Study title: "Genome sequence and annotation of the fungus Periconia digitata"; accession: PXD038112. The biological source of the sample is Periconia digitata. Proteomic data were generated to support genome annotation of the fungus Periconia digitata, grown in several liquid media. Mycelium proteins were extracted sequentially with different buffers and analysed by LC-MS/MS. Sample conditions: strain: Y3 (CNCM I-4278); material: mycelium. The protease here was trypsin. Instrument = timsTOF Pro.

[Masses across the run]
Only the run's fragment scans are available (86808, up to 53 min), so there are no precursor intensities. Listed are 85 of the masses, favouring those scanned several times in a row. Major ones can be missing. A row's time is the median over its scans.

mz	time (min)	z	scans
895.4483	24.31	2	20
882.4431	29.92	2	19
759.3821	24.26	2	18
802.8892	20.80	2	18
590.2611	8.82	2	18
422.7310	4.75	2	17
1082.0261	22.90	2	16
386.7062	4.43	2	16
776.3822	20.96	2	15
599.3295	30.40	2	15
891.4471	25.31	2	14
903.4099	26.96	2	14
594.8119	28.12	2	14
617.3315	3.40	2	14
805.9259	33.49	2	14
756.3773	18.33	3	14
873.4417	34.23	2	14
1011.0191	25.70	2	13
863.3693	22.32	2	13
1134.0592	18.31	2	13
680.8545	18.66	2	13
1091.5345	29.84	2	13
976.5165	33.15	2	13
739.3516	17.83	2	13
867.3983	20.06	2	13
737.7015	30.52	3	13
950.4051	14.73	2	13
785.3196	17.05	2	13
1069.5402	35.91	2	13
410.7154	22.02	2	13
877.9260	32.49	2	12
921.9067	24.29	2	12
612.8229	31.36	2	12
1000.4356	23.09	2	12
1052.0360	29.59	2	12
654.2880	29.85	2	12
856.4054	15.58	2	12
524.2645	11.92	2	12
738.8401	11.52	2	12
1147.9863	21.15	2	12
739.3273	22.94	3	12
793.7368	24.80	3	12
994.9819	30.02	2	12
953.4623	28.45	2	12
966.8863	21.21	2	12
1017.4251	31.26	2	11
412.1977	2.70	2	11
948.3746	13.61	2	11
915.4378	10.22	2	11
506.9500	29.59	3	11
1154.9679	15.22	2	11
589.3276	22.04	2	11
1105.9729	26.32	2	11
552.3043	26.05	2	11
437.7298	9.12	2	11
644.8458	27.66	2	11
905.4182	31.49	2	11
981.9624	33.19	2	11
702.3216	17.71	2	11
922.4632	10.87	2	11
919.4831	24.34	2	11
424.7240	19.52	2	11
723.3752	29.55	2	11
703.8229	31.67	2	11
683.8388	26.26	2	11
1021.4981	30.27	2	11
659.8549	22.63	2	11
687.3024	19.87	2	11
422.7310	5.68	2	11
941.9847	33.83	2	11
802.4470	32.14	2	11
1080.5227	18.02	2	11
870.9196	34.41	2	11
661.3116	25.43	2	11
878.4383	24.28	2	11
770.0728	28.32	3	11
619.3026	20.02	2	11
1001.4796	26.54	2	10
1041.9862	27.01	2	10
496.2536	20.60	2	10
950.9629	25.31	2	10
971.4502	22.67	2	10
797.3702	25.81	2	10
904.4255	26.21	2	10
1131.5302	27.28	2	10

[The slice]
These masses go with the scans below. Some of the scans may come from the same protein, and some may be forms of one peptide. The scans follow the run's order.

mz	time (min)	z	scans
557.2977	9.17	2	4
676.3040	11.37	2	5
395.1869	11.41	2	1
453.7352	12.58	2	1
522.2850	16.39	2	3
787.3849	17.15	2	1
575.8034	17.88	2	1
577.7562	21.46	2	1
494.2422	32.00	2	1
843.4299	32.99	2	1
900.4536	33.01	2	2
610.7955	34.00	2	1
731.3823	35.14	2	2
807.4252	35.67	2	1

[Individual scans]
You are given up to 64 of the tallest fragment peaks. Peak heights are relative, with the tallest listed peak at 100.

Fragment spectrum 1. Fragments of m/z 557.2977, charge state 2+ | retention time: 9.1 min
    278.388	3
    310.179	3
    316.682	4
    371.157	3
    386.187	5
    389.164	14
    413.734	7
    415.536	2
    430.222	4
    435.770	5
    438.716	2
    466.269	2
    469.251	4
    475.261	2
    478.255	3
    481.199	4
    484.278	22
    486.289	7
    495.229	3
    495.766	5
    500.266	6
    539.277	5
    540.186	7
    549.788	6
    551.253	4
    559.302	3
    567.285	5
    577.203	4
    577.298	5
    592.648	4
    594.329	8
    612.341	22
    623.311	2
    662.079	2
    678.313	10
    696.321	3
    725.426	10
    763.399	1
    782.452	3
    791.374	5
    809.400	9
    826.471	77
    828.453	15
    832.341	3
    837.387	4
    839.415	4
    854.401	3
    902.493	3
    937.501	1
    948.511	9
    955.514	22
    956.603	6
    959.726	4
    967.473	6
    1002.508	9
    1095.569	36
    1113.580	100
Proposed sequence: SAETIQSHIK
Estimated probability: 0.99
Annotation: 612.341 [y5]; 725.426 [y6 +I]; 826.471 [y7 +T]; 955.514 [y8 +E]; 478.255 [y8++]; 389.164 [b4]; 854.401 [b8]; 967.473 [b9 +I]; 466.269 [y4-H2O]; 594.329 [y5-H2O]; 937.501 [y8-H2O]; 469.251 [y8-H2O++]; 371.157 [b4-H2O]; 1113.580 [parent]

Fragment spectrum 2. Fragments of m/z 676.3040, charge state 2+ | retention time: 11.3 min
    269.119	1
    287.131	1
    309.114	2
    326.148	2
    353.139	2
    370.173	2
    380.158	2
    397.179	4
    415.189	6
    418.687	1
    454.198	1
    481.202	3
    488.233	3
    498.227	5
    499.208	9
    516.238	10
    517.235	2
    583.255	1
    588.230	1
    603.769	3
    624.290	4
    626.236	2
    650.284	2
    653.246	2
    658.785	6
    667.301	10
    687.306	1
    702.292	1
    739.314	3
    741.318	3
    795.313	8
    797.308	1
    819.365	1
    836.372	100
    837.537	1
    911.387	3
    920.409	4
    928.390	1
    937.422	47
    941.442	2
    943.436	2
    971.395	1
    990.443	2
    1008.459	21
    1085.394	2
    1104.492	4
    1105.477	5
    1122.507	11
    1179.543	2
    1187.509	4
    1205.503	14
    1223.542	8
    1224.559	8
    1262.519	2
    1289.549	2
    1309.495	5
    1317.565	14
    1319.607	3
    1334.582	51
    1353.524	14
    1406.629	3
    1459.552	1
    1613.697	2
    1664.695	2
Proposed sequence: GATNATPDNESFK
Estimated probability: 0.99
Annotation: 624.290 [y5]; 739.314 [y6 +D]; 370.173 [y6++]; 836.372 [y7 +P]; 418.687 [y7++]; 937.422 [y8 +T]; 1008.459 [y9 +A]; 1122.507 [y10 +N]; 1223.542 [y11 +T]; 415.189 [b5]; 516.238 [b6 +T]; 971.395 [b10]; 1205.503 [b12 +SF]; 819.365 [y7-NH3]; 920.409 [y8-NH3]; 990.443 [y9-H2O]; 1104.492 [y10-H2O]; 1105.477 [y10-NH3]; 603.769 [y11-NH3++]; 326.148 [b4-H2O]; 397.179 [b5-H2O]; 498.227 [b6-H2O]; 499.208 [b6-NH3]; 1187.509 [b12-H2O]; 667.301 [parent-H2O++]; 287.131 [ATN internal]

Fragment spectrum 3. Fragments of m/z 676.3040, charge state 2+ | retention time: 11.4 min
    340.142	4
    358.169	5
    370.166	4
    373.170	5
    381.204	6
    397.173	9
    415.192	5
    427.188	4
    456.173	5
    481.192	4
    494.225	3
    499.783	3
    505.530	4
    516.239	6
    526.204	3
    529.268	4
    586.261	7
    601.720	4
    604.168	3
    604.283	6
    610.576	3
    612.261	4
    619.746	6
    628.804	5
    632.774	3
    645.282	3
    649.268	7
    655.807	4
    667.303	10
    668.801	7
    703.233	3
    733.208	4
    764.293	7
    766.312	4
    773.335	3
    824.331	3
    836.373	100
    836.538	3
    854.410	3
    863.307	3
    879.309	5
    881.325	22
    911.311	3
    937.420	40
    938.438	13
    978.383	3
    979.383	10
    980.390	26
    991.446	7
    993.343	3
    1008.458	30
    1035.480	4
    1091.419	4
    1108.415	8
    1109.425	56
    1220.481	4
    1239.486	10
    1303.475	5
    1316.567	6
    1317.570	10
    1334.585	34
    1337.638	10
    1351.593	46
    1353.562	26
The same precursor as scan 2 and at about the same time. The peaks in common include that scan's b5, b6, y6++, y7, y8 and y9.
Proposed sequence: GATNATPDNESFK
Estimated probability: 0.90
Annotation: 370.166 [y6++]; 836.373 [y7 +P]; 937.420 [y8 +T]; 1008.458 [y9 +A]; 415.192 [b5]; 516.239 [b6 +T]; 667.303 [parent-H2O++]; 358.169 [ATNA internal]; 456.173 [PDNE internal]

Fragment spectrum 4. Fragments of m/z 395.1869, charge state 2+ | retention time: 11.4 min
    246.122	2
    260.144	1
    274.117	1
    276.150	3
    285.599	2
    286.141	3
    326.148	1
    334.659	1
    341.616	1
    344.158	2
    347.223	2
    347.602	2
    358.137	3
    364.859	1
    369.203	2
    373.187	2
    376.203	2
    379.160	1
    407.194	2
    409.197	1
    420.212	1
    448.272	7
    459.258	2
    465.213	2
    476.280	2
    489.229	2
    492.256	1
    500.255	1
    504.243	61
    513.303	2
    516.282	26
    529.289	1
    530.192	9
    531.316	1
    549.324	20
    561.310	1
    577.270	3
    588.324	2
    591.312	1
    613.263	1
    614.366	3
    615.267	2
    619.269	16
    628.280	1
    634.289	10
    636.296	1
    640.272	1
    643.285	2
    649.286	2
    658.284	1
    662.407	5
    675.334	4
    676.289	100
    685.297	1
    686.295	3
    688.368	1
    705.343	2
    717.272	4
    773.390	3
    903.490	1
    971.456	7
Proposed sequence: LGDPMEK
Estimated probability: 0.90
Annotation: 276.150 [y2 +EK]; 407.194 [y3 +M]; 504.243 [y4 +P]; 619.269 [y5 +D]; 676.289 [y6 +G]; 286.141 [b3 +LGD]; 643.285 [b6 +PME]; 658.284 [y6-H2O]; 358.137 [PME internal]

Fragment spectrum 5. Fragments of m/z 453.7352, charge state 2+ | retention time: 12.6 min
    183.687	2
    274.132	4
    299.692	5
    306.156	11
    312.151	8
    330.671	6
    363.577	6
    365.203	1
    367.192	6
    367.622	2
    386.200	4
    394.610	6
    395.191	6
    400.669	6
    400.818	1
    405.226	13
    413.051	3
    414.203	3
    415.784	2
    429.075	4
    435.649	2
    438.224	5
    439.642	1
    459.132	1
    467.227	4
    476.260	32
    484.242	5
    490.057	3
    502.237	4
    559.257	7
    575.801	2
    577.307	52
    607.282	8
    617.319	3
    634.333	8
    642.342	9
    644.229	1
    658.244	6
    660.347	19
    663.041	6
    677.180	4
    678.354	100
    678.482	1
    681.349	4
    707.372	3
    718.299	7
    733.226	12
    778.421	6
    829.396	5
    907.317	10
Proposed sequence: EVTTAVMR
Estimated probability: 0.99
Annotation: 306.156 [y2 +MR]; 405.226 [y3 +V]; 476.260 [y4 +A]; 577.307 [y5 +T]; 678.354 [y6 +T]; 660.347 [y6-H2O]; 312.151 [b3-H2O]

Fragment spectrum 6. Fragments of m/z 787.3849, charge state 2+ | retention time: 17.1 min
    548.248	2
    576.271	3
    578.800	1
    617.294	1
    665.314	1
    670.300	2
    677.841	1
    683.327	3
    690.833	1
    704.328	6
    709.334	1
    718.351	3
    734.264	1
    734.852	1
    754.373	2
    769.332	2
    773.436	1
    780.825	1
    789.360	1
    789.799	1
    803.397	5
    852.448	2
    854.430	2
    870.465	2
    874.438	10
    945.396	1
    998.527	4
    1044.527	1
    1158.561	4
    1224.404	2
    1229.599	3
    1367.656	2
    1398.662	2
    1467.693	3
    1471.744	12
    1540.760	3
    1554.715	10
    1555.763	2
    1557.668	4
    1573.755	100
Proposed sequence: TGSVANGLAVQGAASDR
Estimated probability: 0.90
Annotation: 576.271 [y6]; 704.328 [y7 +Q]; 803.397 [y8 +V]; 874.438 [y9 +A]; 1044.527 [y11 +GL]; 1229.599 [y13 +AN]; 870.465 [b10]; 998.527 [b11 +Q]; 683.327 [b8-NH3]; 754.373 [b9-NH3]; 852.448 [b10-H2O]

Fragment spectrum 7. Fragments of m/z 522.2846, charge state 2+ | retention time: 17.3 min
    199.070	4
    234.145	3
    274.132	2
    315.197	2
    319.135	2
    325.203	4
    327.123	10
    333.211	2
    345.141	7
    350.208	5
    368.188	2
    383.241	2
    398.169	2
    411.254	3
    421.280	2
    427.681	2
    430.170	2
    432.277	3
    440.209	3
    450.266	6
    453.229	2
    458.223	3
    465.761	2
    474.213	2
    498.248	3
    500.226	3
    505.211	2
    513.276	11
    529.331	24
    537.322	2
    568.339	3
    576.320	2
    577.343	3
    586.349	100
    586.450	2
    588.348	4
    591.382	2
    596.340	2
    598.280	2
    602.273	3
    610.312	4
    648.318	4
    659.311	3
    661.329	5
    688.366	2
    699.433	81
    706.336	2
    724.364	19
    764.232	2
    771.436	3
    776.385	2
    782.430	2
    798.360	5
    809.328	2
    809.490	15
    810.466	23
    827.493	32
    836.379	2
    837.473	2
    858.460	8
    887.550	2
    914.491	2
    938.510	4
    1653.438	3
Proposed sequence: DTQIGPVVSK
Estimated probability: 0.99
Annotation: 234.145 [y2 +SK]; 333.211 [y3 +V]; 432.277 [y4 +V]; 529.331 [y5 +P]; 586.349 [y6 +G]; 699.433 [y7 +I]; 827.493 [y8 +Q]; 345.141 [b3 +DTQ]; 458.223 [b4 +I]; 315.197 [y3-H2O]; 568.339 [y6-H2O]; 809.490 [y8-H2O]; 810.466 [y8-NH3]; 199.070 [b2-H2O]; 327.123 [b3-H2O]; 440.209 [b4-H2O]; 513.276 [parent-H2O++]

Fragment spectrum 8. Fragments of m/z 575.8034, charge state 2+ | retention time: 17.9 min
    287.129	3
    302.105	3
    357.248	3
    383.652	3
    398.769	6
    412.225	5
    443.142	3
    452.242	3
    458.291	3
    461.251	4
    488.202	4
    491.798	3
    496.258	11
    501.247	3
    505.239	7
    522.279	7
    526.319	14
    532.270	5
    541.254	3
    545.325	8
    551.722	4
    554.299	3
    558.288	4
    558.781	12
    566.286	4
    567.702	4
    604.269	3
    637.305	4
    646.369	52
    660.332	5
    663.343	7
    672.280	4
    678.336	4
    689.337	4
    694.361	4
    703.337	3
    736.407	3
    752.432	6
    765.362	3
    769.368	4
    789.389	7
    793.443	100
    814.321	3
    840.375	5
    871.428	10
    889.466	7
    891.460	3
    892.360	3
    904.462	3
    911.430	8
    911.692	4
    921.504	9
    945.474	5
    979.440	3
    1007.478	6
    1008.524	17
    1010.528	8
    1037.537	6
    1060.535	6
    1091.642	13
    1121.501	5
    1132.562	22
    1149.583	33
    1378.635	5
Proposed sequence: AASQFTSTLPK
Estimated probability: 0.99
Annotation: 357.248 [y3 +LPK]; 458.291 [y4 +T]; 545.325 [y5 +S]; 646.369 [y6 +T]; 793.443 [y7 +F]; 921.504 [y8 +Q]; 461.251 [y8++]; 1008.524 [y9 +S]; 505.239 [b5]; 904.462 [y8-NH3]; 452.242 [y8-H2O++]; 496.258 [y9-NH3++]; 488.202 [b5-NH3]

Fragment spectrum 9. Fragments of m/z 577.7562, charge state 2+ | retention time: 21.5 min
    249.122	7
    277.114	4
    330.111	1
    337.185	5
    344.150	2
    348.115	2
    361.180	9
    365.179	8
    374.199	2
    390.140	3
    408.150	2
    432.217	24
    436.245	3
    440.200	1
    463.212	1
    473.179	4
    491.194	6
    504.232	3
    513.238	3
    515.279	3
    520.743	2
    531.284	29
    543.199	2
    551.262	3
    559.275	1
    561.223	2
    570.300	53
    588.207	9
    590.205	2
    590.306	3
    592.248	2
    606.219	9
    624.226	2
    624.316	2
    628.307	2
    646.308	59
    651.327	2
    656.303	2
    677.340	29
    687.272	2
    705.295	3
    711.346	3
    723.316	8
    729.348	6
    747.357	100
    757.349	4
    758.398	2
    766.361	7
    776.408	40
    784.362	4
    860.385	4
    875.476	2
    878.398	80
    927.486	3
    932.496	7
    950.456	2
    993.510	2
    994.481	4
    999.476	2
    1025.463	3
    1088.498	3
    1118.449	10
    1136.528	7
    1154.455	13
Proposed sequence: EFMTDVAGER
Estimated probability: 0.99
Annotation: 361.180 [y3 +GER]; 432.217 [y4 +A]; 531.284 [y5 +V]; 646.308 [y6 +D]; 747.357 [y7 +T]; 878.398 [y8 +M]; 1025.463 [y9 +F]; 513.238 [y9++]; 277.114 [b2 +EF]; 408.150 [b3 +M]; 624.226 [b5 +TD]; 344.150 [y3-NH3]; 628.307 [y6-H2O]; 729.348 [y7-H2O]; 365.179 [y7-H2O++]; 860.385 [y8-H2O]; 504.232 [y9-H2O++]; 390.140 [b3-H2O]; 491.194 [b4-H2O]; 606.219 [b5-H2O]; 705.295 [b6-H2O]; 249.122 [a2]

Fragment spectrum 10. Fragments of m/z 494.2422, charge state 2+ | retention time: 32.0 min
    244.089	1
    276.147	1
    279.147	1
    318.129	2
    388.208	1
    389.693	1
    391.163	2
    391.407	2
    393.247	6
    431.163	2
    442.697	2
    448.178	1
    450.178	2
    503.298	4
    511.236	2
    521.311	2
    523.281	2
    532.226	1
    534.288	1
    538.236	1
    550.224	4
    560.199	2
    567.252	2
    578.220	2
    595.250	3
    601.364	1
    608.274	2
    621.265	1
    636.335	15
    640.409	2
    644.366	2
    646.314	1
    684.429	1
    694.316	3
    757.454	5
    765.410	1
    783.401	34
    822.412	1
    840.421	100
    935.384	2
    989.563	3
Proposed sequence: FGFDQFVK
Estimated probability: 0.99
Annotation: 393.247 [y3 +FVK]; 521.311 [y4 +Q]; 636.335 [y5 +D]; 783.401 [y6 +F]; 840.421 [y7 +G]; 595.250 [b5]; 503.298 [y4-H2O]; 822.412 [y7-H2O]; 578.220 [b5-NH3]; 567.252 [a5]; 391.163 [FDQ internal]; 448.178 [GFDQ internal]

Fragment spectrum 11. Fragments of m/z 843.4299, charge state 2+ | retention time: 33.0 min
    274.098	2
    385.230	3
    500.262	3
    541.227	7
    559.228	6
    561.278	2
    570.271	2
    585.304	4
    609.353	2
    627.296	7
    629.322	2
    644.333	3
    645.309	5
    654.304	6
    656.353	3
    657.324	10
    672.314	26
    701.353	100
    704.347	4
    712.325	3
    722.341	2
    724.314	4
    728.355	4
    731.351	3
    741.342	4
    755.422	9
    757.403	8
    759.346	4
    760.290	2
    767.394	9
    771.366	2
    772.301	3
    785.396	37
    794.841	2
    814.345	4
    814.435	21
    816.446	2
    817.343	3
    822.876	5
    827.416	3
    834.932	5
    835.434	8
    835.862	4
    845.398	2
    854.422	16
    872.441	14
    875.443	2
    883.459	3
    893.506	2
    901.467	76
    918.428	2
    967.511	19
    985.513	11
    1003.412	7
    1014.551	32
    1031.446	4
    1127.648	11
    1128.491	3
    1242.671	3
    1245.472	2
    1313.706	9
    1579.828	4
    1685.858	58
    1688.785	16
Proposed sequence: GLSDADLISIPETAQR
Estimated probability: 0.90
Annotation: 701.353 [y6]; 814.435 [y7 +I]; 901.467 [y8 +S]; 1014.551 [y9 +I]; 1127.648 [y10 +L]; 1242.671 [y11 +D]; 1313.706 [y12 +A]; 559.228 [b6]; 672.314 [b7 +L]; 785.396 [b8 +I]; 872.441 [b9 +S]; 985.513 [b10 +I]; 883.459 [y8-H2O]; 541.227 [b6-H2O]; 654.304 [b7-H2O]; 767.394 [b8-H2O]; 854.422 [b9-H2O]; 967.511 [b10-H2O]; 757.403 [a8]; 834.932 [parent-NH3++]; 1685.858 [parent]; 835.434 [parent-NH3++ M+1]

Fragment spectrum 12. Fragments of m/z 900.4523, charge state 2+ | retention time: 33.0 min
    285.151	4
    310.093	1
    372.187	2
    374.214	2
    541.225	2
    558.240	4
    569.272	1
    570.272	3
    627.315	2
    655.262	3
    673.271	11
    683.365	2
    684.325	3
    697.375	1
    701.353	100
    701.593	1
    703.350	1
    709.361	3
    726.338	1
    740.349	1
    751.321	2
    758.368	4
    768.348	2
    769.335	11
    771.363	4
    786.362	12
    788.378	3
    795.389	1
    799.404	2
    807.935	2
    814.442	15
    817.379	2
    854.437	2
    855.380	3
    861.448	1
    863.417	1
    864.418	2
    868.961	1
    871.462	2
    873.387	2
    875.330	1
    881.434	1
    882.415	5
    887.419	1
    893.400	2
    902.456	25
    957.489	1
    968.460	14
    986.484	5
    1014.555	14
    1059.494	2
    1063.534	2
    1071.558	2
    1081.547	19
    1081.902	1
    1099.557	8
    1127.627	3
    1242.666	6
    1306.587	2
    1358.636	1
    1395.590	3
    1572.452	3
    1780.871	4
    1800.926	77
Relative to scan 11, the neutral mass is about 114.04 Da heavier. Recurring here: scan 11's y6, y7, y9, y10 and y11. Shifted by that mass: that scan's b6 to 673.271 (b7 here), b7 to 786.362 (b8 here), b9 to 986.484 (b10 here), b10 to 1099.557 (b11 here).
Proposed sequence: NGLSDADLISIPETAQR
Estimated probability: 0.99
Annotation: 374.214 [y3 +AQR]; 701.353 [y6 +PET]; 814.442 [y7 +I]; 1014.555 [y9 +IS]; 1127.627 [y10 +L]; 1242.666 [y11 +D]; 285.151 [b3 +NGL]; 372.187 [b4 +S]; 673.271 [b7 +DAD]; 786.362 [b8 +L]; 986.484 [b10 +IS]; 1099.557 [b11 +I]; 684.325 [y6-NH3]; 541.225 [b6-NH3]; 655.262 [b7-H2O]; 768.348 [b8-H2O]; 769.335 [b8-NH3]; 881.434 [b9-H2O]; 882.415 [b9-NH3]; 968.460 [b10-H2O]; 1081.547 [b11-H2O]; 758.368 [a8]; 1071.558 [a11]

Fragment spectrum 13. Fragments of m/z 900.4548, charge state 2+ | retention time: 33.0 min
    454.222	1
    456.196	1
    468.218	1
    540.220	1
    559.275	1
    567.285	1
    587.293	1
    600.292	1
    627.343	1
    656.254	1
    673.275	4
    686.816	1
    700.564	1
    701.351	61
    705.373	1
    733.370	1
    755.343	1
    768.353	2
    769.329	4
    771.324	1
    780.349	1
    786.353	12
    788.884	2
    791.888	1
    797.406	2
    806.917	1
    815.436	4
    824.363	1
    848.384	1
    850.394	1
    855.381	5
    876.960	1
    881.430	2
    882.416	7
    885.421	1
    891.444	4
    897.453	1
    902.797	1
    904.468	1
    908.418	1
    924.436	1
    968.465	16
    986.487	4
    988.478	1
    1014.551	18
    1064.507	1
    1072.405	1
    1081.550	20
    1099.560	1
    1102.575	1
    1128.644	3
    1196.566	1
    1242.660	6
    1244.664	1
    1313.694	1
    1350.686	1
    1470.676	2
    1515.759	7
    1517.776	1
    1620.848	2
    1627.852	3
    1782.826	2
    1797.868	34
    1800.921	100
Same precursor as scan 12 and at about the same time. The peaks in common include scan 12's b7, b8, b10, b11, y6, y9 and y11.
Proposed sequence: NGLSDADLISIPETAQR
Estimated probability: 0.90
Annotation: 701.351 [y6]; 1014.551 [y9 +ISI]; 1242.660 [y11 +DL]; 1313.694 [y12 +A]; 1515.759 [y14 +SD]; 673.275 [b7]; 786.353 [b8 +L]; 986.487 [b10 +IS]; 1099.560 [b11 +I]; 797.406 [y7-NH3]; 656.254 [b7-NH3]; 768.353 [b8-H2O]; 769.329 [b8-NH3]; 881.430 [b9-H2O]; 882.416 [b9-NH3]; 968.465 [b10-H2O]; 1081.550 [b11-H2O]; 891.444 [parent-H2O++]

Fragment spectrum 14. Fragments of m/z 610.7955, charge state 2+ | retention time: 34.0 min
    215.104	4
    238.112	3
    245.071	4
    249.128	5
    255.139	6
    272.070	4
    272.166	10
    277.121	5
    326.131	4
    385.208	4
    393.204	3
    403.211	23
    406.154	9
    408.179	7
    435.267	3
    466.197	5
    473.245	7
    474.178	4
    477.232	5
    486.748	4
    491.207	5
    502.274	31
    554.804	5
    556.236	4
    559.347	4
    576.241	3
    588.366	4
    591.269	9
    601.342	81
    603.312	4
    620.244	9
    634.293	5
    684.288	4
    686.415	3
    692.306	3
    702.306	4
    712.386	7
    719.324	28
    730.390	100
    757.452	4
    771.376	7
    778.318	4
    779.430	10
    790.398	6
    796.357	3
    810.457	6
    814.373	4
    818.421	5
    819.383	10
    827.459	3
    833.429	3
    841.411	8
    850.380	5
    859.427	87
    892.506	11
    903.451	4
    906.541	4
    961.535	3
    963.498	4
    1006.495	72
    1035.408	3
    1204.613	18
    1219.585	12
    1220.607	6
Proposed sequence: DVFEEVVMPR
Estimated probability: 0.99
Annotation: 272.166 [y2 +PR]; 403.211 [y3 +M]; 502.274 [y4 +V]; 601.342 [y5 +V]; 730.390 [y6 +E]; 859.427 [y7 +E]; 1006.495 [y8 +F]; 215.104 [b2 +DV]; 491.207 [b4 +FE]; 620.244 [b5 +E]; 719.324 [b6 +V]; 255.139 [y2-NH3]; 712.386 [y6-H2O]; 841.411 [y7-H2O]

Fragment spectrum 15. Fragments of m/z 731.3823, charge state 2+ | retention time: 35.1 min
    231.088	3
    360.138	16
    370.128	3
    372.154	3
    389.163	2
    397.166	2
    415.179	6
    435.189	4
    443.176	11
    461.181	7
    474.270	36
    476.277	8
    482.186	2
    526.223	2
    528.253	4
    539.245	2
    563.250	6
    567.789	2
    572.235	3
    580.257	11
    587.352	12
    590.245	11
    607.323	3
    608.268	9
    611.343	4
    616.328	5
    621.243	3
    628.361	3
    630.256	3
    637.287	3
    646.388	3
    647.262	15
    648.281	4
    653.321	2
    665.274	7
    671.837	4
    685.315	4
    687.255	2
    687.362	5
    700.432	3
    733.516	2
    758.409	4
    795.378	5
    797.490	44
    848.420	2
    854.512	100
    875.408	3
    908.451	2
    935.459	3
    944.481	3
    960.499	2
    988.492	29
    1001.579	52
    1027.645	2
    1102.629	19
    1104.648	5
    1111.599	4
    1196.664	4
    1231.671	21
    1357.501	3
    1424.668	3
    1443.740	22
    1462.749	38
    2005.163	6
Proposed sequence: TEETFGPIIPVMK
Estimated probability: 0.99
Annotation: 474.270 [y4]; 587.352 [y5 +I]; 700.432 [y6 +I]; 797.490 [y7 +P]; 854.512 [y8 +G]; 1001.579 [y9 +F]; 1102.629 [y10 +T]; 1231.671 [y11 +E]; 360.138 [b3 +TEE]; 461.181 [b4 +T]; 665.274 [b6 +FG]; 875.408 [b8 +PI]; 988.492 [b9 +I]; 443.176 [b4-H2O]; 590.245 [b5-H2O]; 647.262 [b6-H2O]; 960.499 [a9]

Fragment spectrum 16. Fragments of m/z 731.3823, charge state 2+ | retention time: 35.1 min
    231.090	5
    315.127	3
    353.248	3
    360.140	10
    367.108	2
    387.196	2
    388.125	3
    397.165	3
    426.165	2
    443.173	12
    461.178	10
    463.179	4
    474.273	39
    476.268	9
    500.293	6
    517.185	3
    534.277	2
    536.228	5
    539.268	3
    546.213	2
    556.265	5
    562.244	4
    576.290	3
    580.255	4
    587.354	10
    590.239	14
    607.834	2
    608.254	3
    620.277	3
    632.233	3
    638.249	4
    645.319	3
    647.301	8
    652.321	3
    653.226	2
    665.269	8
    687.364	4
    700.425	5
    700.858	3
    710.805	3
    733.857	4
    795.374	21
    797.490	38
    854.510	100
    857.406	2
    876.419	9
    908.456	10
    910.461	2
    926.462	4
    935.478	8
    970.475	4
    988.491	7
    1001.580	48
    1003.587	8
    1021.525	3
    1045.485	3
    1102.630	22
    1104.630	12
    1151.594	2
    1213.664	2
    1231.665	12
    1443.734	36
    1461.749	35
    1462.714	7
Same precursor as scan 15 and at about the same time. Shared peaks include scan 15's b9, y4, y5, y7, y8, y9, y10 and y11.
Proposed sequence: TEETFGPIIPVMK
Estimated probability: 0.99
Annotation: 474.273 [y4]; 587.354 [y5 +I]; 797.490 [y7 +PI]; 854.510 [y8 +G]; 1001.580 [y9 +F]; 1102.630 [y10 +T]; 1231.665 [y11 +E]; 360.140 [b3 +TEE]; 608.254 [b5 +TF]; 665.269 [b6 +G]; 988.491 [b9 +PII]; 1213.664 [y11-H2O]; 443.173 [b4-H2O]; 590.239 [b5-H2O]; 857.406 [b8-H2O]; 970.475 [b9-H2O]; 580.255 [a5]; 1461.749 [parent]

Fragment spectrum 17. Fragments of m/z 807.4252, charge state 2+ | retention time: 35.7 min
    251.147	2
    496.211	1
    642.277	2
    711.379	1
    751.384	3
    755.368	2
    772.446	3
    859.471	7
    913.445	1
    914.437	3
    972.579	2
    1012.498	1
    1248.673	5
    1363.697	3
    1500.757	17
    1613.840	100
Proposed sequence: IHDEFISAVQDVLK
Estimated probability: 0.99
Annotation: 772.446 [y7]; 859.471 [y8 +S]; 972.579 [y9 +I]; 1248.673 [y11 +EF]; 1363.697 [y12 +D]; 1500.757 [y13 +H]; 251.147 [b2 +IH]; 642.277 [b5 +DEF]; 755.368 [b6 +I]; 913.445 [b8 +SA]; 1012.498 [b9 +V]; 1613.840 [parent]

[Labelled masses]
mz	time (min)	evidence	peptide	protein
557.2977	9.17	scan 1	SAETIQSHIK	aldehyde dehydrogenase (NAD(+)) (A0A9W4U4B3)
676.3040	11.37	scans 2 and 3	GATNATPDNESFK	aldehyde dehydrogenase (NAD(+)) (A0A9W4U4B3)
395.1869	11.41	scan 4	LGDPMEK	aldehyde dehydrogenase (NAD(+)) (A0A9W4U4B3)
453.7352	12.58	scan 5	EVTTAVMR	aldehyde dehydrogenase (NAD(+)) (A0A9W4U4B3)
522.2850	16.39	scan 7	DTQIGPVVSK	aldehyde dehydrogenase (NAD(+)) (A0A9W4U4B3)
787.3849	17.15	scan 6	TGSVANGLAVQGAASDR	aldehyde dehydrogenase (NAD(+)) (A0A9W4U4B3)
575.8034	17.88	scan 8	AASQFTSTLPK	TFIID-31kDa-domain-containing protein (A0A9W4UPP9)
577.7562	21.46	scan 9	EFMTDVAGER	TFIID-31kDa-domain-containing protein (A0A9W4UPP9)
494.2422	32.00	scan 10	FGFDQFVK	aldehyde dehydrogenase (NAD(+)) (A0A9W4U4B3)
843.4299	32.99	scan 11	GLSDADLISIPETAQR	aldehyde dehydrogenase (NAD(+)) (A0A9W4U4B3)
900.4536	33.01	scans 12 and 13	NGLSDADLISIPETAQR	aldehyde dehydrogenase (NAD(+)) (A0A9W4U4B3)
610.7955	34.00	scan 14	DVFEEVVMPR	Glycosyltransferase family 31 protein (A0A9W4UAP3)
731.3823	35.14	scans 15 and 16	TEETFGPIIPVMK	aldehyde dehydrogenase (NAD(+)) (A0A9W4U4B3)
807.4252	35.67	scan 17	IHDEFISAVQDVLK	aldehyde dehydrogenase (NAD(+)) (A0A9W4U4B3)

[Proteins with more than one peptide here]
- Scans 1, 2, 3, 4, 5, 6, 7, 10, 11, 12, 13, 15, 16 and 17: 11 peptides of aldehyde dehydrogenase (NAD(+)) (PDIGIT_LOCUS2036, A0A9W4U4B3). These scans cover residues 21-37, 86-93, 210-226, 280-293, 297-313, 315-324, 330-342, 367-379 and 450-457 of its 468 residues.
- Scans 8 and 9: 2 peptides of TFIID-31kDa-domain-containing protein (PDIGIT_LOCUS13019, A0A9W4UPP9). These scans cover residues 164-184 of its 300 residues.